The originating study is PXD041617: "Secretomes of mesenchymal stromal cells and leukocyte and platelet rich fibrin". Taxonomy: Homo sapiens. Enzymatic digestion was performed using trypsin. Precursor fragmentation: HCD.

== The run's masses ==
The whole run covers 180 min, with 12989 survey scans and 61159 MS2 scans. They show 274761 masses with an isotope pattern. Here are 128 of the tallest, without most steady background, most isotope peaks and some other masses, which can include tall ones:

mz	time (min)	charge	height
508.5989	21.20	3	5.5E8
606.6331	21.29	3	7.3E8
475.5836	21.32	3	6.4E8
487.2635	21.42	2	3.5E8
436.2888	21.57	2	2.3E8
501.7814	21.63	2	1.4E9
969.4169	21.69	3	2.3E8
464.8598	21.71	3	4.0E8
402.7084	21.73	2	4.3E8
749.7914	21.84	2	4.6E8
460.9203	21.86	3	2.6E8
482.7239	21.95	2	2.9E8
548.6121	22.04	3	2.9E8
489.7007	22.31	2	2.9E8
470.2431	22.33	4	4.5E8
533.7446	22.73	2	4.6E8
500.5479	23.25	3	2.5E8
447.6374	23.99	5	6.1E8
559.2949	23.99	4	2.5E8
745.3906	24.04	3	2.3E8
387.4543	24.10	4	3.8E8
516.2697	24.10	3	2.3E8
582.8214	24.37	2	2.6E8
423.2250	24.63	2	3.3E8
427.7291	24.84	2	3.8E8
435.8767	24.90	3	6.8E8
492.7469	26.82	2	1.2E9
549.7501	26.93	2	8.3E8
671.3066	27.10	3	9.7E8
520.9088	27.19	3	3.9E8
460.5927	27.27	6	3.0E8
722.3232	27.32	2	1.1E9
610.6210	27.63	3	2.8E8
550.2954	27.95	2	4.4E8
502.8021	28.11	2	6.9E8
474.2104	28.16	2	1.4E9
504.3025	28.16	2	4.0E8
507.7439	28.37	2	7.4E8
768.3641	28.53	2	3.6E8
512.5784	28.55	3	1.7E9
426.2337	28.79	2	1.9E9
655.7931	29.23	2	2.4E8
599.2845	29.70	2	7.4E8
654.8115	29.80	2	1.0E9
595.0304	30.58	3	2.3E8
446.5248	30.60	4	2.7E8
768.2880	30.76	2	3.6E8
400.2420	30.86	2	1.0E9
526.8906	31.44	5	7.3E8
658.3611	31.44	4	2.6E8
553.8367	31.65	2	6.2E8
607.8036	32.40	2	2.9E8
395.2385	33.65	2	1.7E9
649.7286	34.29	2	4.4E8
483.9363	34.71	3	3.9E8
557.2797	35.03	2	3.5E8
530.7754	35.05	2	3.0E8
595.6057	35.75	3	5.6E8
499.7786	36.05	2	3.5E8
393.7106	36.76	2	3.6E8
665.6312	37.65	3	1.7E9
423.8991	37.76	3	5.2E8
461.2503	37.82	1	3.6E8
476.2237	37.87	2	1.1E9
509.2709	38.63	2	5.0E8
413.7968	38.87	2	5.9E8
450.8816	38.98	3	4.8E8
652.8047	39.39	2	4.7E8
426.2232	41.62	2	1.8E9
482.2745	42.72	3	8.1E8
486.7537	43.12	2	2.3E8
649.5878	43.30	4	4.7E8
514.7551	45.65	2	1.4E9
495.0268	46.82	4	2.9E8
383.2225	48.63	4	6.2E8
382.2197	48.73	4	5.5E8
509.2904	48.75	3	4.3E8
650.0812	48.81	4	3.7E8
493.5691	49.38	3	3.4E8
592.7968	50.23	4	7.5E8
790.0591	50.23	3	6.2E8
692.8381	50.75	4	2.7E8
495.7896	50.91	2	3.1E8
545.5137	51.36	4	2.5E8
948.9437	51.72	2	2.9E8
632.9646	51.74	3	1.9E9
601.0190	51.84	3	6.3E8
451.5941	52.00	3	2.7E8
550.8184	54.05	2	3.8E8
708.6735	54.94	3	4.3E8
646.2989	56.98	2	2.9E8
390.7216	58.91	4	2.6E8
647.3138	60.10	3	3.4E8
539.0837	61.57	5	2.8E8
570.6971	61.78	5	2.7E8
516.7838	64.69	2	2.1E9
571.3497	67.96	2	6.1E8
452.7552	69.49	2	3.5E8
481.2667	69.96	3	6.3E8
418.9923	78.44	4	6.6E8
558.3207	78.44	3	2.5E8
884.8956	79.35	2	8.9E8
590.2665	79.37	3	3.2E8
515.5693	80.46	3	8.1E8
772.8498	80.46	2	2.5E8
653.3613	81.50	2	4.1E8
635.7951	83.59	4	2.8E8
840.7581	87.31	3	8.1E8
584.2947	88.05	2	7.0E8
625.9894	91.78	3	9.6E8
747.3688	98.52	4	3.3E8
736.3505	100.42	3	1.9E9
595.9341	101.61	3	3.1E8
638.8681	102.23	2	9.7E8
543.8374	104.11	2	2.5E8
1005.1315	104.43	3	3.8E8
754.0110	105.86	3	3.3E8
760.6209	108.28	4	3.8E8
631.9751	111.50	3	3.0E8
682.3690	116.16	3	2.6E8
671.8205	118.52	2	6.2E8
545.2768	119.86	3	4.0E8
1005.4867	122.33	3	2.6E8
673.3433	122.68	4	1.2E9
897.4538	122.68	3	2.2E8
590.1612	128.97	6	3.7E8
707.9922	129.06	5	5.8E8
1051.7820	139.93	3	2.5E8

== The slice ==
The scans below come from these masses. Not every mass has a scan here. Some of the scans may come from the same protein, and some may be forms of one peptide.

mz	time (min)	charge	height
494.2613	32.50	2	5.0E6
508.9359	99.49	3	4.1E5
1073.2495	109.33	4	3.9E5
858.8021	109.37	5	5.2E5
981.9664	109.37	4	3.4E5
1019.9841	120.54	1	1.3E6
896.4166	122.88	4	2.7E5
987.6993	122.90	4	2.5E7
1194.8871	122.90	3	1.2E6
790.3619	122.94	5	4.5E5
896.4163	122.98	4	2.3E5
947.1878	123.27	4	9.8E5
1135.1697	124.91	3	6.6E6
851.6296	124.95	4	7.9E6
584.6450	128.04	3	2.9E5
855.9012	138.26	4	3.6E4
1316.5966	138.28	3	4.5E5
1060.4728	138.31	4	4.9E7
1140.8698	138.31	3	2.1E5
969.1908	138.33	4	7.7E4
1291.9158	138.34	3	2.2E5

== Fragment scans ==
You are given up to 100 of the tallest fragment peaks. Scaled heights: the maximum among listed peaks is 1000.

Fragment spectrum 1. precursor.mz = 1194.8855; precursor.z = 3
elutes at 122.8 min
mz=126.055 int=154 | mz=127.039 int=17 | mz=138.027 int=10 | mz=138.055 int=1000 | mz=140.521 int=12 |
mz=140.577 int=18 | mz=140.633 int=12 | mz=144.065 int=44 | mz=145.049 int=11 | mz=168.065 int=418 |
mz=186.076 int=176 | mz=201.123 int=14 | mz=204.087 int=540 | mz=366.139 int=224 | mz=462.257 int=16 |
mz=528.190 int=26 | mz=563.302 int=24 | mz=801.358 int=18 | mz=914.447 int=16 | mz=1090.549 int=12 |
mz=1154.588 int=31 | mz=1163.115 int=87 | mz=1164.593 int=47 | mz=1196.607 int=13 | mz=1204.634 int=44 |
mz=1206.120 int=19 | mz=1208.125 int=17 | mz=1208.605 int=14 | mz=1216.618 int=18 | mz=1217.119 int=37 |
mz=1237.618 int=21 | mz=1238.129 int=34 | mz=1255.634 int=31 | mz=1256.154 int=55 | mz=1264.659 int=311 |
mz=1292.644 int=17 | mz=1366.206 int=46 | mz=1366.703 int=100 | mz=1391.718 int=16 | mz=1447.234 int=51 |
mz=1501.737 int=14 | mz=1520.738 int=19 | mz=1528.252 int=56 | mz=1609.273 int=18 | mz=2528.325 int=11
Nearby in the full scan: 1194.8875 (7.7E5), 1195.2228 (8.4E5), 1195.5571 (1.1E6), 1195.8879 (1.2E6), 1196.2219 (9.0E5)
Proposed peptide: DLQSLEDILHQVEN(+1257.45)KTSEVK (fairly high)
Matched peaks: 462.257 y4 | 563.302 y5 | 801.358 b7 | 914.447 b8 | 1164.593 b10 | 1292.644 b11 | 1391.718 b12 | 1520.738 b13 | 201.123 a2 | 1264.659 a11 | 138.055 oxonium HexNAc fragment | 144.065 oxonium HexNAc fragment | 168.065 oxonium HexNAc-2H2O | 186.076 oxonium HexNAc-H2O | 204.087 oxonium HexNAc | 366.139 oxonium HexHexNAc | 528.190 oxonium Hex2HexNAc | 1163.115 Y0 2+ | 1528.252 Y4 2+ | 1609.273 Y5 2+

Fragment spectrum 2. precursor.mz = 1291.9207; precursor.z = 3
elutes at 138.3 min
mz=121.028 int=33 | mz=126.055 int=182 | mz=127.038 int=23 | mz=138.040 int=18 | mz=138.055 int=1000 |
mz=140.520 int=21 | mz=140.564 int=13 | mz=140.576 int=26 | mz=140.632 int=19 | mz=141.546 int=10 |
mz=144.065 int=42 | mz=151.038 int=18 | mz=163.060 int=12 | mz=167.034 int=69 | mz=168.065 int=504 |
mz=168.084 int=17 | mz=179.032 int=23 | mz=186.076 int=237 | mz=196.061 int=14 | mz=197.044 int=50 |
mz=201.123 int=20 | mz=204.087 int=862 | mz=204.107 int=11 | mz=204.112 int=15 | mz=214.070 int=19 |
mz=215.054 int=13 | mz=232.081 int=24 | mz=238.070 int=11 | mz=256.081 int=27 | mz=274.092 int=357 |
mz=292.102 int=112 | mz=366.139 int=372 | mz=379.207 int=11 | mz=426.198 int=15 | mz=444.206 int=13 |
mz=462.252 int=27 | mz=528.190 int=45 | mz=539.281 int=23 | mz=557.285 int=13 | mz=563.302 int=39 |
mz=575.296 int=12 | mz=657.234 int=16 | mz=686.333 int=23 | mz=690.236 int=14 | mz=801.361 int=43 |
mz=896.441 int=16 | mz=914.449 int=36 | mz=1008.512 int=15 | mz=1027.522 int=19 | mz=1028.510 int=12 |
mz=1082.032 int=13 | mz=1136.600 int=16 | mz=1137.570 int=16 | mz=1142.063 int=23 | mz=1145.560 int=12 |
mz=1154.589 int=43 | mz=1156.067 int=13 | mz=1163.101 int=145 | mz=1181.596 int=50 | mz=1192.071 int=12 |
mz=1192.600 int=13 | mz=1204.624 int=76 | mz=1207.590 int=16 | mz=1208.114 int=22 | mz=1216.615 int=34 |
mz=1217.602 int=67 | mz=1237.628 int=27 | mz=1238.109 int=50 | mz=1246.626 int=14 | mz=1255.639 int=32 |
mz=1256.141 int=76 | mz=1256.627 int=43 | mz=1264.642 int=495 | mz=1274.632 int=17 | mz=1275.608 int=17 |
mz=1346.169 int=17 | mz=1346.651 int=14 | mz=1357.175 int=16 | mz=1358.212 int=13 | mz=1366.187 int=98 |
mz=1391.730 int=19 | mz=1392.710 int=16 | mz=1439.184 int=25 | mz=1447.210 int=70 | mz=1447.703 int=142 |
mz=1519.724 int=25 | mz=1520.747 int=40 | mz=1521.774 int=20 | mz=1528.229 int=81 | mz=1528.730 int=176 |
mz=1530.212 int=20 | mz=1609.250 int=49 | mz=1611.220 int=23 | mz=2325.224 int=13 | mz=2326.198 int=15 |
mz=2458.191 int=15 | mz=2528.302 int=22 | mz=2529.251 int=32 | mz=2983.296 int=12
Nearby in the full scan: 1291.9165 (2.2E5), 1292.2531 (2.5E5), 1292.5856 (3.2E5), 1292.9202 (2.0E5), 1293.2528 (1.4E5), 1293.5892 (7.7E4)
Proposed peptide: DLQSLEDILHQVEN(+1548.54)KTSEVK (fairly high)
Matched peaks: 462.252 y4 | 563.302 y5 | 444.206 b4 | 557.285 b5 | 686.333 b6 | 801.361 b7 | 914.449 b8 | 1027.522 b9 | 1391.730 b12 | 1520.747 b13 | 426.198 b4-H2O | 539.281 b5-H2O | 896.441 b8-H2O | 1274.632 b11-H2O | 1275.608 b11-NH3 | 201.123 a2 | 138.055 oxonium HexNAc fragment | 144.065 oxonium HexNAc fragment | 168.065 oxonium HexNAc-2H2O | 186.076 oxonium HexNAc-H2O | 204.087 oxonium HexNAc | 274.092 oxonium NeuAc-H2O | 292.102 oxonium NeuAc | 366.139 oxonium HexHexNAc | 528.190 oxonium Hex2HexNAc | 657.234 oxonium HexHexNAcNeuAc | 1163.101 Y0 2+ | 1264.642 Y1 2+ | 1366.187 Y2 2+ | 1447.210 Y3 2+ | 1528.229 Y4 2+ | 1609.250 Y5 2+ | 2325.224 Y0 | 2528.302 Y1 | 379.207 int. LHQ | 1447.703 Y3 2+ M+1 | 1528.730 Y4 2+ M+1

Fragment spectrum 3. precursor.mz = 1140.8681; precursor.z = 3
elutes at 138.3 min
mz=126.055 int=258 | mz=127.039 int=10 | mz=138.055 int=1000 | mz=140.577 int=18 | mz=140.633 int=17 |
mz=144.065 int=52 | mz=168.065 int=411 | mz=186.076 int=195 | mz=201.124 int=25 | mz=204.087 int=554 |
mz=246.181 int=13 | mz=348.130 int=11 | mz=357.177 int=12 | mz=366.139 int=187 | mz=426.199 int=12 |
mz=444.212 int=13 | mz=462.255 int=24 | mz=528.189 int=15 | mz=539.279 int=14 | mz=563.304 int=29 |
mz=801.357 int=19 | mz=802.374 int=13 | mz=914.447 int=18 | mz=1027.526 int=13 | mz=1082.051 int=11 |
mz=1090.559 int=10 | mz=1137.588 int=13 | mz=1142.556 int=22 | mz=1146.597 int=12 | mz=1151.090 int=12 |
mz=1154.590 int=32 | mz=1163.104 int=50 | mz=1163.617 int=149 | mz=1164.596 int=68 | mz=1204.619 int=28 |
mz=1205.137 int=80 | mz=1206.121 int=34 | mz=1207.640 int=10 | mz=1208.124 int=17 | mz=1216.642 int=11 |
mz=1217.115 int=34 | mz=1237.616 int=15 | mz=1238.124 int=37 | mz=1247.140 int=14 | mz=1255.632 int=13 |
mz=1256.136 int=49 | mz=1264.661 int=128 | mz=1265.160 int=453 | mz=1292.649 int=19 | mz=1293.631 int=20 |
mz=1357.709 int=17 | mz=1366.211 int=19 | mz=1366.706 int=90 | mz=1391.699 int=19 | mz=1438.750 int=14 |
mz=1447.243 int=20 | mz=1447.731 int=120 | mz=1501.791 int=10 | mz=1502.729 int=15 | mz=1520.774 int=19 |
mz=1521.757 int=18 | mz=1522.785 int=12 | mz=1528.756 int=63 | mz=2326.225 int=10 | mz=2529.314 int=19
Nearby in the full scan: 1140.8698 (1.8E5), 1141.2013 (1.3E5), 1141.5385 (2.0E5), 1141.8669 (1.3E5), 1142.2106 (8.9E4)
Proposed peptide: DLQSLEDILHQVEN(+1095.40)KTSEVK (fairly high)
Matched peaks: 246.181 y2 | 462.255 y4 | 563.304 y5 | 357.177 b3 | 444.212 b4 | 801.357 b7 | 914.447 b8 | 1027.526 b9 | 1164.596 b10 | 1292.649 b11 | 1391.699 b12 | 1520.774 b13 | 426.199 b4-H2O | 539.279 b5-H2O | 1146.597 b10-H2O | 1502.729 b13-H2O | 201.124 a2 | 138.055 oxonium HexNAc fragment | 144.065 oxonium HexNAc fragment | 168.065 oxonium HexNAc-2H2O | 186.076 oxonium HexNAc-H2O | 204.087 oxonium HexNAc | 366.139 oxonium HexHexNAc | 528.189 oxonium Hex2HexNAc | 1163.104 Y0 2+ | 1264.661 Y1 2+

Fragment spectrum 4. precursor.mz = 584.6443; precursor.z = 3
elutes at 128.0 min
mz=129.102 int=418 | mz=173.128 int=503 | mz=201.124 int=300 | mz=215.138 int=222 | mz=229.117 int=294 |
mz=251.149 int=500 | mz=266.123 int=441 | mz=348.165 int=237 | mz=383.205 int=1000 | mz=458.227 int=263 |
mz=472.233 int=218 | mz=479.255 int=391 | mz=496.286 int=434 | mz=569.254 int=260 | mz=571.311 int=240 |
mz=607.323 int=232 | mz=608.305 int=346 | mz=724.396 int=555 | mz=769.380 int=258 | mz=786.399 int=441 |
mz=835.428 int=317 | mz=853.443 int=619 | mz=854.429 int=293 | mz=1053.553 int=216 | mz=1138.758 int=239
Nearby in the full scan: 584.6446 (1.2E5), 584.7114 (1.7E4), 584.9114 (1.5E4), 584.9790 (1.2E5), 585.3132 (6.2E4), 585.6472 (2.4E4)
Proposed peptide: VDKDLQSLEDILHQV (high)
Matched peaks: 383.205 y3 | 496.286 y4 | 724.396 y6 | 853.443 y7 | 1053.553 y9 | 458.227 b4 | 571.311 b5 | 786.399 b7 | 229.117 y2-NH3 | 479.255 y4-NH3 | 835.428 y7-H2O | 769.380 b7-NH3 | 173.128 int. SL-CO | 201.124 int. SL | 251.149 int. LH | 266.123 int. HQ

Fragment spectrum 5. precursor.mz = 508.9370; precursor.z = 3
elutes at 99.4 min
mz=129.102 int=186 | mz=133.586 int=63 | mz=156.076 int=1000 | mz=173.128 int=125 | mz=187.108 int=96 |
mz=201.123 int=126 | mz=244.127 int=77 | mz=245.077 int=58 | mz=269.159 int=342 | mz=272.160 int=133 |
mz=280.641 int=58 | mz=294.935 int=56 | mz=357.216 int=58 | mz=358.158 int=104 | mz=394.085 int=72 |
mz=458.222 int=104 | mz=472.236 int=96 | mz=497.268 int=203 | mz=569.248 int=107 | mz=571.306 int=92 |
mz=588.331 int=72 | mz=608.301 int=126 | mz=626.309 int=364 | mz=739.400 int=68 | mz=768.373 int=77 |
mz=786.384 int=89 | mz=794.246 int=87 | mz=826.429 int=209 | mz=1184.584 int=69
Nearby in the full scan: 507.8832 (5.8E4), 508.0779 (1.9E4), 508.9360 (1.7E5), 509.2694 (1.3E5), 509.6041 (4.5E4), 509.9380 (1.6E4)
Against scan 4, the neutral mass is about 227.12 Da lighter. The peaks in common include that scan's b4, b5 and b7. Moved by the same mass: scan 4's y4 to 269.159 (y2 here), y6 to 497.268 (y4 here), y7 to 626.309 (y5 here), y9 to 826.429 (y7 here).
Proposed peptide: VDKDLQSLEDILH (high)
Matched peaks: 156.076 y1 | 269.159 y2 | 497.268 y4 | 626.309 y5 | 739.400 y6 | 826.429 y7 | 458.222 b4 | 571.306 b5 | 786.384 b7 | 608.301 y5-H2O | 768.373 b7-H2O | 187.108 a2 | 173.128 int. SL-CO | 201.123 int. SL | 244.127 int. DK | 245.077 int. ED | 358.158 int. LED | 472.236 int. DKDL

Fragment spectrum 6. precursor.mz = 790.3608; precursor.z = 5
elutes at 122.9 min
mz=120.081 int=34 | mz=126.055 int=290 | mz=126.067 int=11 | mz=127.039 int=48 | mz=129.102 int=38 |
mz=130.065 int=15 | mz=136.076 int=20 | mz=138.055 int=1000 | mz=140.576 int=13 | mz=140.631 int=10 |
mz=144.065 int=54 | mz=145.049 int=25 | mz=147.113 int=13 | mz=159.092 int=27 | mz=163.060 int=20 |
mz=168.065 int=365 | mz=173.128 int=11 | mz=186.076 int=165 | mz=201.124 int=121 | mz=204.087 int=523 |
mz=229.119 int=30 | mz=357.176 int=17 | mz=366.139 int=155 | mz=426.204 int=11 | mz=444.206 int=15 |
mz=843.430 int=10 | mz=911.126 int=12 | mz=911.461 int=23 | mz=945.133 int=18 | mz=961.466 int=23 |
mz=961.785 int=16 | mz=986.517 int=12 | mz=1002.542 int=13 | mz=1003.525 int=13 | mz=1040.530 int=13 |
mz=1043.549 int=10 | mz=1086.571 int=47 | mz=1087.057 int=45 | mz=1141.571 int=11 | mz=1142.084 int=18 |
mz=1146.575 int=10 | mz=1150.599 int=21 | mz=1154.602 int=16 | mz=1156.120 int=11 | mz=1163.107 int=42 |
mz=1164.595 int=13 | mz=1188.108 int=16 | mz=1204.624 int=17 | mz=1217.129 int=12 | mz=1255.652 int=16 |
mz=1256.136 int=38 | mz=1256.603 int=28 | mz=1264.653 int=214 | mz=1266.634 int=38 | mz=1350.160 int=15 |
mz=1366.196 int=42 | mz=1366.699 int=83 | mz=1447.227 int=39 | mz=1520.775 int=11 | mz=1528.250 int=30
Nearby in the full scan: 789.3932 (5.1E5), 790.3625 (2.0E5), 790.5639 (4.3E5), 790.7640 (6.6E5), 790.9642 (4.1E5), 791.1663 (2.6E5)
Proposed peptide: DLQSLEDILHQVEN(+1622.58)KTSEVK (fairly high)
Matched peaks: 147.113 y1 | 229.119 b2 | 357.176 b3 | 444.206 b4 | 1164.595 b10 | 1520.775 b13 | 1040.530 b18 2+ | 129.102 y1-H2O | 426.204 b4-H2O | 1146.575 b10-H2O | 201.124 a2 | 138.055 oxonium HexNAc fragment | 144.065 oxonium HexNAc fragment | 168.065 oxonium HexNAc-2H2O | 186.076 oxonium HexNAc-H2O | 204.087 oxonium HexNAc | 366.139 oxonium HexHexNAc | 843.430 Y1 3+ | 911.126 Y2 3+ | 1163.107 Y0 2+ | 1264.653 Y1 2+ | 1366.196 Y2 2+ | 1447.227 Y3 2+ | 1528.250 Y4 2+ | 911.461 Y2 3+ M+1 | 1366.699 Y2 2+ M+1

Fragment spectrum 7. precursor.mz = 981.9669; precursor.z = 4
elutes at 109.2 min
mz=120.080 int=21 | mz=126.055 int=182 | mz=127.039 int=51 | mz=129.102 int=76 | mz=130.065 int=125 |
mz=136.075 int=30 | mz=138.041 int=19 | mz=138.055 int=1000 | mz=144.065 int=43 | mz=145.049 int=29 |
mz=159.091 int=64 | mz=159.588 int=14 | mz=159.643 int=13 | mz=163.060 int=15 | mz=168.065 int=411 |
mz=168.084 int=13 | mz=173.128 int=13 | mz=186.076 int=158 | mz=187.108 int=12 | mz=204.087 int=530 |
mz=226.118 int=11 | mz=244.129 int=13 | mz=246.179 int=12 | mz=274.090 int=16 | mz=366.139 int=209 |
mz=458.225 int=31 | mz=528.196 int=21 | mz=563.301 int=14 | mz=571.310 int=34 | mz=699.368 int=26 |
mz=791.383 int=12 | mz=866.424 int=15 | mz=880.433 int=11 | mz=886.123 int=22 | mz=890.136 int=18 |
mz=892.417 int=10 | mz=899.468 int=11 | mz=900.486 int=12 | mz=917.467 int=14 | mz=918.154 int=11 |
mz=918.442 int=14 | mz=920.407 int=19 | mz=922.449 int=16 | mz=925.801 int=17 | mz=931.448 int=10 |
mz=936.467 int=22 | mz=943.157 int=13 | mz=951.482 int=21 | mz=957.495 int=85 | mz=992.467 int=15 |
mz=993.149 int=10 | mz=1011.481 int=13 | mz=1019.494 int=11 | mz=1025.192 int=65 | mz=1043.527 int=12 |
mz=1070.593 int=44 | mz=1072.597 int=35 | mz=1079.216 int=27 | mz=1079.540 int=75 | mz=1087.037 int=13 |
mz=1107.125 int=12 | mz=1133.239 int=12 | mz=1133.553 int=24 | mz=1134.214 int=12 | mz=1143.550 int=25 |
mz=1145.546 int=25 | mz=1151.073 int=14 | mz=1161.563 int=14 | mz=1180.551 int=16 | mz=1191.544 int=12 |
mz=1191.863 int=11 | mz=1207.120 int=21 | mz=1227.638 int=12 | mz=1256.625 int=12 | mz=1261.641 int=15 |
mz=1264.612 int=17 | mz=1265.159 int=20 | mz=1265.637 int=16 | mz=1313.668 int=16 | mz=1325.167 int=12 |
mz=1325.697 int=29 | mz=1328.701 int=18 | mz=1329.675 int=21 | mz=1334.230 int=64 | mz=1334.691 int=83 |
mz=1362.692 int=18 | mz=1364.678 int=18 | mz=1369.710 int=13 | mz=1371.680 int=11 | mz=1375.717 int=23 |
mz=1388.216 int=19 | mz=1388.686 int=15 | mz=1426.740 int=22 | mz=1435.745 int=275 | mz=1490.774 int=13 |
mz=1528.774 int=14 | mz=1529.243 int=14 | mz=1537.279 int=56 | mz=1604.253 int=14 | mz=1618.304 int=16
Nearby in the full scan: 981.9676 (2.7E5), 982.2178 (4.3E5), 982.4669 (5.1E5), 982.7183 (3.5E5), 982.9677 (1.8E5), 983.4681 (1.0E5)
Proposed peptide: VDKDLQSLEDILHQVEN(+1257.45)KTSEVK (fairly high)
Matched peaks: 246.179 y2 | 563.301 y5 | 458.225 b4 | 571.310 b5 | 699.368 b6 | 899.468 b8 | 1143.550 b10 | 1256.625 b11 | 1369.710 b12 | 129.102 y1-H2O | 917.467 y8-NH3 | 1011.481 b9-NH3 | 187.108 a2 | 138.055 oxonium HexNAc fragment | 144.065 oxonium HexNAc fragment | 168.065 oxonium HexNAc-2H2O | 186.076 oxonium HexNAc-H2O | 204.087 oxonium HexNAc | 366.139 oxonium HexHexNAc | 528.196 oxonium Hex2HexNAc | 957.495 Y1 3+ | 1025.192 Y2 3+ | 1079.216 Y3 3+ | 1133.239 Y4 3+ | 1435.745 Y1 2+ | 1537.279 Y2 2+ | 1618.304 Y3 2+ | 244.129 int. DK

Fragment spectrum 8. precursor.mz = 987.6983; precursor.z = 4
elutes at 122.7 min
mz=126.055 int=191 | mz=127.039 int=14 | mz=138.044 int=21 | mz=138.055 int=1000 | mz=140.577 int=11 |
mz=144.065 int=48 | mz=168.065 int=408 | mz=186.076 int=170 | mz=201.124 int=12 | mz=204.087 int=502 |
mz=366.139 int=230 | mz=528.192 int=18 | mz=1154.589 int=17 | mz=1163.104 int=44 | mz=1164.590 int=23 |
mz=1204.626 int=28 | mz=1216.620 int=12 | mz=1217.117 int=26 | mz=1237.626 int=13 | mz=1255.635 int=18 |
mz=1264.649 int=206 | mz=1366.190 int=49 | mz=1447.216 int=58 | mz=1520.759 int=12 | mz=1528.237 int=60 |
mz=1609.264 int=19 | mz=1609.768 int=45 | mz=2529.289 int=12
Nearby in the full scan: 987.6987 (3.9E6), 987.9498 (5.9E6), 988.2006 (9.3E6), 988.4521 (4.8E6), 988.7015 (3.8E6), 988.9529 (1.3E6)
Proposed peptide: not identified

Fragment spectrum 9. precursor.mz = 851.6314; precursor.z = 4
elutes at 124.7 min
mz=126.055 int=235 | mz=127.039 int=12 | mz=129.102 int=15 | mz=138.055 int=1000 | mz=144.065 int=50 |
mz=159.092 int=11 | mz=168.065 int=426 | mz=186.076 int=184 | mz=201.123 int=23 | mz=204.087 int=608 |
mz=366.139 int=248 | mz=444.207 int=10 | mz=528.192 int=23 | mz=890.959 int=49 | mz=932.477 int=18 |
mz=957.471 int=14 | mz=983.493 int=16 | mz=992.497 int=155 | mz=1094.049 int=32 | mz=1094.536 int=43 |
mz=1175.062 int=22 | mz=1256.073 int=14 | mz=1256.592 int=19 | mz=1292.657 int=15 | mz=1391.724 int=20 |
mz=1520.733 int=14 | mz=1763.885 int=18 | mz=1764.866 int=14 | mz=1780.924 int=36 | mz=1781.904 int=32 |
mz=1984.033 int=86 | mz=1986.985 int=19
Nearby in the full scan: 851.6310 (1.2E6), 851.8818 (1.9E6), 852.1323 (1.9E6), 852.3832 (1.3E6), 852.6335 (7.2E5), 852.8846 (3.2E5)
Proposed peptide: DLQSLEDILHQVEN(+1622.58)K (fairly high)
Matched peaks: 444.207 b4 | 1292.657 b11 | 1391.724 b12 | 1520.733 b13 | 129.102 y1-H2O | 201.123 a2 | 138.055 oxonium HexNAc fragment | 144.065 oxonium HexNAc fragment | 168.065 oxonium HexNAc-2H2O | 186.076 oxonium HexNAc-H2O | 204.087 oxonium HexNAc | 366.139 oxonium HexHexNAc | 528.192 oxonium Hex2HexNAc | 890.959 Y0 2+ | 992.497 Y1 2+ | 1094.049 Y2 2+ | 1175.062 Y3 2+ | 1256.073 Y4 2+ | 1780.924 Y0

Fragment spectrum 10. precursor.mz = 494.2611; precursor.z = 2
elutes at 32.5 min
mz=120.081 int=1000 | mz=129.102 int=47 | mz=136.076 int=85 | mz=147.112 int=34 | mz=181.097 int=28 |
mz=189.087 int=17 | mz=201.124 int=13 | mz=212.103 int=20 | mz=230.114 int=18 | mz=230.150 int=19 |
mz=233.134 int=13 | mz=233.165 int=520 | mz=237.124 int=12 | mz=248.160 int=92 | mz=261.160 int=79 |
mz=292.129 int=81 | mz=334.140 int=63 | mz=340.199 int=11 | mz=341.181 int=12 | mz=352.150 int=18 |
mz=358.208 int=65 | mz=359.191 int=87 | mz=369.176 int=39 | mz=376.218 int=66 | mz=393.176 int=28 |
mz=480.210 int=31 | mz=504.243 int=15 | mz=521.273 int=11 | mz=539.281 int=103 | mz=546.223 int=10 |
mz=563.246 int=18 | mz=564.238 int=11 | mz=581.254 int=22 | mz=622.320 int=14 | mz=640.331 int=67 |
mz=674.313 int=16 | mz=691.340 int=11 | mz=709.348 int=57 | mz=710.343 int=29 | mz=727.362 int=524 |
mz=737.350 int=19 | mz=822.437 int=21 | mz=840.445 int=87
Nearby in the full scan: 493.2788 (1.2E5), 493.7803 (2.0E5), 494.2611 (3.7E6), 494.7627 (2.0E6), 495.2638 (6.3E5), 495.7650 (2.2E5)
Proposed peptide: FLSTYQTK (high)
Matched peaks: 147.112 y1 | 248.160 y2 | 376.218 y3 | 539.281 y4 | 640.331 y5 | 727.362 y6 | 840.445 y7 | 261.160 b2 | 129.102 y1-H2O | 230.150 y2-H2O | 358.208 y3-H2O | 359.191 y3-NH3 | 521.273 y4-H2O | 622.320 y5-H2O | 709.348 y6-H2O | 822.437 y7-H2O | 233.165 a2 | 189.087 int. ST | 201.124 int. LS | 212.103 int. QT-H2O | 230.114 int. QT | 292.129 int. YQ | 334.140 int. STY-H2O | 352.150 int. STY | 393.176 int. TYQ | 480.210 int. STYQ | 120.081 imm F | 136.076 imm Y

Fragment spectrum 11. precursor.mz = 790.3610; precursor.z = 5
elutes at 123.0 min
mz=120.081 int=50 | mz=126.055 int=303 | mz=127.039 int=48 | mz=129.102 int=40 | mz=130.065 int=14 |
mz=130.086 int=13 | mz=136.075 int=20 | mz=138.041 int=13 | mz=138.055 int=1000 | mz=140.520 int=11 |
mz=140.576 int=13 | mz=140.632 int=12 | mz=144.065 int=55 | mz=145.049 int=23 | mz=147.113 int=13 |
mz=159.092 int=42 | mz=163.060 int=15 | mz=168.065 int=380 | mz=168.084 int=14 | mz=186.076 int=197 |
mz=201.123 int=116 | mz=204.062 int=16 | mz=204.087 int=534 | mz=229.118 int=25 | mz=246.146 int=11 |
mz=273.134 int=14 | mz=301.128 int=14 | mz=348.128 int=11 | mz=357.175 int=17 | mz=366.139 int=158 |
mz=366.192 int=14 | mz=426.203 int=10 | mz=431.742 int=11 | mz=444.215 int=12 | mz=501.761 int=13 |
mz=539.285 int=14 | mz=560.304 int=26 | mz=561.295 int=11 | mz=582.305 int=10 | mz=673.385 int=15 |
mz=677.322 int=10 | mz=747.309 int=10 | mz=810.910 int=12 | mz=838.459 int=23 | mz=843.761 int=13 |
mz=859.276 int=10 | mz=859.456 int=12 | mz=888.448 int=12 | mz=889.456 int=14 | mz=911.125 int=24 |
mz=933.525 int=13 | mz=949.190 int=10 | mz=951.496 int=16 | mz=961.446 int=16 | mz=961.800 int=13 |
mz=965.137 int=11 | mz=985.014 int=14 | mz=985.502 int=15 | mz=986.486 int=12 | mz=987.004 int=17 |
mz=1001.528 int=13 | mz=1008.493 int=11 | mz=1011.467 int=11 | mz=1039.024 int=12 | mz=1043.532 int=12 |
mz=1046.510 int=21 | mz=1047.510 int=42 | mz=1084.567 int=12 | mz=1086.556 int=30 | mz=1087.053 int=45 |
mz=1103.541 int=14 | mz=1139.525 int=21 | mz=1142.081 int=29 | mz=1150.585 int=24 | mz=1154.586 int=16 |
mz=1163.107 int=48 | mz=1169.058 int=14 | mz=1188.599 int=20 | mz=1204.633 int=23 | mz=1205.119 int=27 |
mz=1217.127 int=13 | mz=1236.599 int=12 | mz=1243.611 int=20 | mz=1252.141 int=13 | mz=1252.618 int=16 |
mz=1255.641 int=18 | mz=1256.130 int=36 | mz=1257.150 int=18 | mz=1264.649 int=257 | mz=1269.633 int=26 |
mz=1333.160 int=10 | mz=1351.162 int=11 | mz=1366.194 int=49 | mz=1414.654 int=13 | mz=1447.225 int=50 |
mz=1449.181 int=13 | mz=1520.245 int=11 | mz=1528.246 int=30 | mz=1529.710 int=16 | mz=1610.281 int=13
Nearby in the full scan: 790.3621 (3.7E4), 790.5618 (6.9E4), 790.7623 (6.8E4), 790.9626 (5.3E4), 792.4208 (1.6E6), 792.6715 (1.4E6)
Proposed peptide: DLQSLEDILHQVEN(+1622.58)KTSEVK (fairly high)
Matched peaks: 147.113 y1 | 985.014 y17 2+ | 229.118 b2 | 357.175 b3 | 444.215 b4 | 129.102 y1-H2O | 130.086 y1-NH3 | 673.385 y6-H2O | 426.203 b4-H2O | 539.285 b5-H2O | 201.123 a2 | 138.055 oxonium HexNAc fragment | 144.065 oxonium HexNAc fragment | 168.065 oxonium HexNAc-2H2O | 186.076 oxonium HexNAc-H2O | 204.087 oxonium HexNAc | 366.139 oxonium HexHexNAc | 911.125 Y2 3+ | 965.137 Y3 3+ | 1163.107 Y0 2+ | 1264.649 Y1 2+ | 1366.194 Y2 2+ | 1447.225 Y3 2+ | 1528.246 Y4 2+

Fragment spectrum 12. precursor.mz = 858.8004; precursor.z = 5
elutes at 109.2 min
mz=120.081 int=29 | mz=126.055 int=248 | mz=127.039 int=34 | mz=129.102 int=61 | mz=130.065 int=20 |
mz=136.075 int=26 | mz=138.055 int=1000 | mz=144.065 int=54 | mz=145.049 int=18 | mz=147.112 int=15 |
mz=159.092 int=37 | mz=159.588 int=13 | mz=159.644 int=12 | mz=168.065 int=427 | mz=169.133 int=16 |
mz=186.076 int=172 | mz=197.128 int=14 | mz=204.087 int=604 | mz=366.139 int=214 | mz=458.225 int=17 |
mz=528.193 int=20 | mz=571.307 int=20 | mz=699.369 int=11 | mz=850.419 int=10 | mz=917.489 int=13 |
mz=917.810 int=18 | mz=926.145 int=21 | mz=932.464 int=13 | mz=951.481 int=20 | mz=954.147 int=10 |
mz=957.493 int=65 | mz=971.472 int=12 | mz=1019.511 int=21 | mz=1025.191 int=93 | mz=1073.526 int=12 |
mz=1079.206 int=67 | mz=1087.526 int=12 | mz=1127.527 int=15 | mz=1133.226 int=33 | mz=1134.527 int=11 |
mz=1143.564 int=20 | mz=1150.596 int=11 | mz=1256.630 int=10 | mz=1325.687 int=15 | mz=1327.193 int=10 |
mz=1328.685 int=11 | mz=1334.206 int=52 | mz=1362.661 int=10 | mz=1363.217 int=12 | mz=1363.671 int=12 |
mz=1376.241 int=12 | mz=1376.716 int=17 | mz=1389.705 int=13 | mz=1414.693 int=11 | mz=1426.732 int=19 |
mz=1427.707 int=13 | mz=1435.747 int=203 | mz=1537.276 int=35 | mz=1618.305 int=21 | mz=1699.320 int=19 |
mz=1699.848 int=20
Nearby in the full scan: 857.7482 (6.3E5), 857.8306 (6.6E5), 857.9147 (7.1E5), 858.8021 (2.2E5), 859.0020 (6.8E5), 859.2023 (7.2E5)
Proposed peptide: VDKDLQSLEDILHQVEN(+1622.58)KTSEVK (fairly high)
Matched peaks: 147.112 y1 | 458.225 b4 | 571.307 b5 | 699.369 b6 | 1143.564 b10 | 1256.630 b11 | 129.102 y1-H2O | 138.055 oxonium HexNAc fragment | 144.065 oxonium HexNAc fragment | 168.065 oxonium HexNAc-2H2O | 186.076 oxonium HexNAc-H2O | 204.087 oxonium HexNAc | 366.139 oxonium HexHexNAc | 528.193 oxonium Hex2HexNAc | 957.493 Y1 3+ | 1025.191 Y2 3+ | 1079.206 Y3 3+ | 1133.226 Y4 3+ | 1334.206 Y0 2+ | 1435.747 Y1 2+ | 1537.276 Y2 2+ | 1618.305 Y3 2+ | 1699.320 Y4 2+

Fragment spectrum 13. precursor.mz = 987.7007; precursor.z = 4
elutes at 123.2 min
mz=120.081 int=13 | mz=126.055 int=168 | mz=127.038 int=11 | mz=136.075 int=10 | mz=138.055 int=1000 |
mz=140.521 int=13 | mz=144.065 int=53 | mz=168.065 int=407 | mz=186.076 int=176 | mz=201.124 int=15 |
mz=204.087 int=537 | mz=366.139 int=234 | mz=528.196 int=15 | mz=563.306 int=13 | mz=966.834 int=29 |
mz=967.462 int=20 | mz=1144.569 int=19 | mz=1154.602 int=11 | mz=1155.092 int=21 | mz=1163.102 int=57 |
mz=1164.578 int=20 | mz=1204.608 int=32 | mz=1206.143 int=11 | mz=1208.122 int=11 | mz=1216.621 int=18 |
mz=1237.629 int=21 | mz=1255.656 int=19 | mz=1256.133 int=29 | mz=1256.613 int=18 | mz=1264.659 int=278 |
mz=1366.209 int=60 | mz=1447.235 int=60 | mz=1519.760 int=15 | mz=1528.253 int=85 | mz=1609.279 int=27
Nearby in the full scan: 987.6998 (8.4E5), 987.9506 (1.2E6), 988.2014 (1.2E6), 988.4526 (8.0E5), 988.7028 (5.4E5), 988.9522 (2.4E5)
Proposed peptide: unknown

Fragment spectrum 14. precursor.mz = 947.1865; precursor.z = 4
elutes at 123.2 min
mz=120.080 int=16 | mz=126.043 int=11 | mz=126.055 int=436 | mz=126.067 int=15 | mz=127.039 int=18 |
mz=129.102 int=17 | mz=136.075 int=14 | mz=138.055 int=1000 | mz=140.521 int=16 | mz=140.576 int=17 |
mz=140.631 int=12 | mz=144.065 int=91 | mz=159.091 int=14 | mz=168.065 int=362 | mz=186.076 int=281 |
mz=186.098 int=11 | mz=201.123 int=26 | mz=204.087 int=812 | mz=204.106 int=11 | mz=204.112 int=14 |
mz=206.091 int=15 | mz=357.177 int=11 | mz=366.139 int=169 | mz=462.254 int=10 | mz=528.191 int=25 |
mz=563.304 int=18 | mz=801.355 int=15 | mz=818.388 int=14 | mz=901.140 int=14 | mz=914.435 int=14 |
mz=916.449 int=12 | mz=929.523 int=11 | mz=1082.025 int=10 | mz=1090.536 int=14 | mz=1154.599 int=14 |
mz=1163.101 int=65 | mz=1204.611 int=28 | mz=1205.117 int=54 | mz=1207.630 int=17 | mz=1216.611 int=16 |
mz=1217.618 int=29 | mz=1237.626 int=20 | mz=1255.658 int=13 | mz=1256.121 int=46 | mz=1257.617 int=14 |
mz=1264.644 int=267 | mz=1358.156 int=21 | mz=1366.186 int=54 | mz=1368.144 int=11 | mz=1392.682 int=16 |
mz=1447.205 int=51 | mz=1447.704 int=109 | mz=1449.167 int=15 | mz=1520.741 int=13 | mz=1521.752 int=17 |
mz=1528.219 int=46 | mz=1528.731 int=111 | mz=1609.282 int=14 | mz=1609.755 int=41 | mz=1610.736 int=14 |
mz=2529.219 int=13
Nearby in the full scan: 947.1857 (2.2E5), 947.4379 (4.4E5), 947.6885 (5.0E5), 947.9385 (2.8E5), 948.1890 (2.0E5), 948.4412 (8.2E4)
Proposed peptide: DLQSLEDILHQVEN(+1460.53)KTSEVK (fairly high)
Matched peaks: 462.254 y4 | 563.304 y5 | 357.177 b3 | 801.355 b7 | 914.435 b8 | 1520.741 b13 | 129.102 y1-H2O | 201.123 a2 | 138.055 oxonium HexNAc fragment | 144.065 oxonium HexNAc fragment | 168.065 oxonium HexNAc-2H2O | 186.076 oxonium HexNAc-H2O | 204.087 oxonium HexNAc | 366.139 oxonium HexHexNAc | 528.191 oxonium Hex2HexNAc | 1163.101 Y0 2+ | 1264.644 Y1 2+ | 1366.186 Y2 2+ | 1447.205 Y3 2+ | 1528.219 Y4 2+ | 1609.282 Y5 2+ | 1447.704 Y3 2+ M+1 | 1521.752 b13 M+1 | 1528.731 Y4 2+ M+1

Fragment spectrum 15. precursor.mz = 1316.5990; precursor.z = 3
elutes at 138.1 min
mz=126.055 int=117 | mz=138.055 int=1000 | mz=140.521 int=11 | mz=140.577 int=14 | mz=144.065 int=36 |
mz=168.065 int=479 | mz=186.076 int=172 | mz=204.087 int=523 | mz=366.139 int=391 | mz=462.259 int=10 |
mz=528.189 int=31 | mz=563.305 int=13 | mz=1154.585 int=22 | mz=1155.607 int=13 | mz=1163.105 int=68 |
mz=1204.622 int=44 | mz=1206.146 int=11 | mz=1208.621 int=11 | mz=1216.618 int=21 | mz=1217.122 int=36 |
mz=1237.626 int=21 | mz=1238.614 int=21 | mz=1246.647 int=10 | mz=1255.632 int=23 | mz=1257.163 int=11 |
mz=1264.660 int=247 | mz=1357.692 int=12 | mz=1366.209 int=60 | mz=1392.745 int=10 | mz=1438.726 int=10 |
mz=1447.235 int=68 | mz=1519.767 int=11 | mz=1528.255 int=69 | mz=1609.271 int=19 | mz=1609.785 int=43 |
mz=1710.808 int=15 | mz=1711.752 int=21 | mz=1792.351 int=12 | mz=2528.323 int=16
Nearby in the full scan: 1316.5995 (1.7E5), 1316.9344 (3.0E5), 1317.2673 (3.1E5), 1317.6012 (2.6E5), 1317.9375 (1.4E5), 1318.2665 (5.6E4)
Proposed peptide: unidentified

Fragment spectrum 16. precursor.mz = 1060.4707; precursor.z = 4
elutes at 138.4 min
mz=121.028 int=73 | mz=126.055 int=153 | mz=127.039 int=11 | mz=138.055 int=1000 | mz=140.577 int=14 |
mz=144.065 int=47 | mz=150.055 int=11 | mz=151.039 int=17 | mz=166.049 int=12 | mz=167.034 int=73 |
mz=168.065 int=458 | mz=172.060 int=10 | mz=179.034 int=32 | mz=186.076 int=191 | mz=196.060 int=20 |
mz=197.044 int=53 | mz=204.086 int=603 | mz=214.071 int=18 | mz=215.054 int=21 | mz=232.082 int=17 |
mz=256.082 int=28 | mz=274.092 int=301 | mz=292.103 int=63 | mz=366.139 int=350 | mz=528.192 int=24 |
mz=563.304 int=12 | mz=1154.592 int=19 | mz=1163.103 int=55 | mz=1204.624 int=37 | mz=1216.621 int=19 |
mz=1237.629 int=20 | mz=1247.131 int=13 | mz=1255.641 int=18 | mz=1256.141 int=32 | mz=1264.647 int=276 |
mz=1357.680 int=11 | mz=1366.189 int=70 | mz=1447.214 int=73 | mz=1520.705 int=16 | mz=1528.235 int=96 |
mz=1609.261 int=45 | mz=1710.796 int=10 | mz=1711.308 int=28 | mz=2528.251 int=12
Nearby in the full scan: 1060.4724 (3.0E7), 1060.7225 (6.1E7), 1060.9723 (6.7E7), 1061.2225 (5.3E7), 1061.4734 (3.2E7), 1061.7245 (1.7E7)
Proposed peptide: unknown

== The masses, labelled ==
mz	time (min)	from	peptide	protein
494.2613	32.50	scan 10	FLSTYQTK	FGG
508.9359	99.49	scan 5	VDKDLQSLEDILH	FGG
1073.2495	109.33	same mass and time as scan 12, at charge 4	VDKDLQSLEDILHQVEN(+1622.58)KTSEVK	FGG
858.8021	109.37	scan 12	VDKDLQSLEDILHQVEN(+1622.58)KTSEVK	FGG
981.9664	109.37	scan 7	VDKDLQSLEDILHQVEN(+1257.45)KTSEVK	FGG
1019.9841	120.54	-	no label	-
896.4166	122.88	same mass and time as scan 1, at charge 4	DLQSLEDILHQVEN(+1257.45)KTSEVK	FGG
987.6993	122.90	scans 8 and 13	no label	-
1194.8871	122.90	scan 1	DLQSLEDILHQVEN(+1257.45)KTSEVK	FGG
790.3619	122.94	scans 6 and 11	DLQSLEDILHQVEN(+1622.58)KTSEVK	FGG
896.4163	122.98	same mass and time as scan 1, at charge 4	DLQSLEDILHQVEN(+1257.45)KTSEVK	FGG
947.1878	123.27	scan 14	DLQSLEDILHQVEN(+1460.53)KTSEVK	FGG
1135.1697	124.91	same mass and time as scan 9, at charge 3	DLQSLEDILHQVEN(+1622.58)K	FGG
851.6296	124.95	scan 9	DLQSLEDILHQVEN(+1622.58)K	FGG
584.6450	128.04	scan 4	VDKDLQSLEDILHQV	FGG
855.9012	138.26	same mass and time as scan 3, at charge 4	DLQSLEDILHQVEN(+1095.40)KTSEVK	FGG
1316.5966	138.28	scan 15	no label	-
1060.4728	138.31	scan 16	no label	-
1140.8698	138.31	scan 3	DLQSLEDILHQVEN(+1095.40)KTSEVK	FGG
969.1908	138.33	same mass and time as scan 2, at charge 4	DLQSLEDILHQVEN(+1548.54)KTSEVK	FGG
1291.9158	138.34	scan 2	DLQSLEDILHQVEN(+1548.54)KTSEVK	FGG

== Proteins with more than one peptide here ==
- Scans 1, 2, 3, 4, 5, 6, 7, 9, 10, 11, 12 and 14: 6 peptides of Fibrinogen gamma chain (FGG, P02679). These scans cover residues 54-84 of its 453 residues.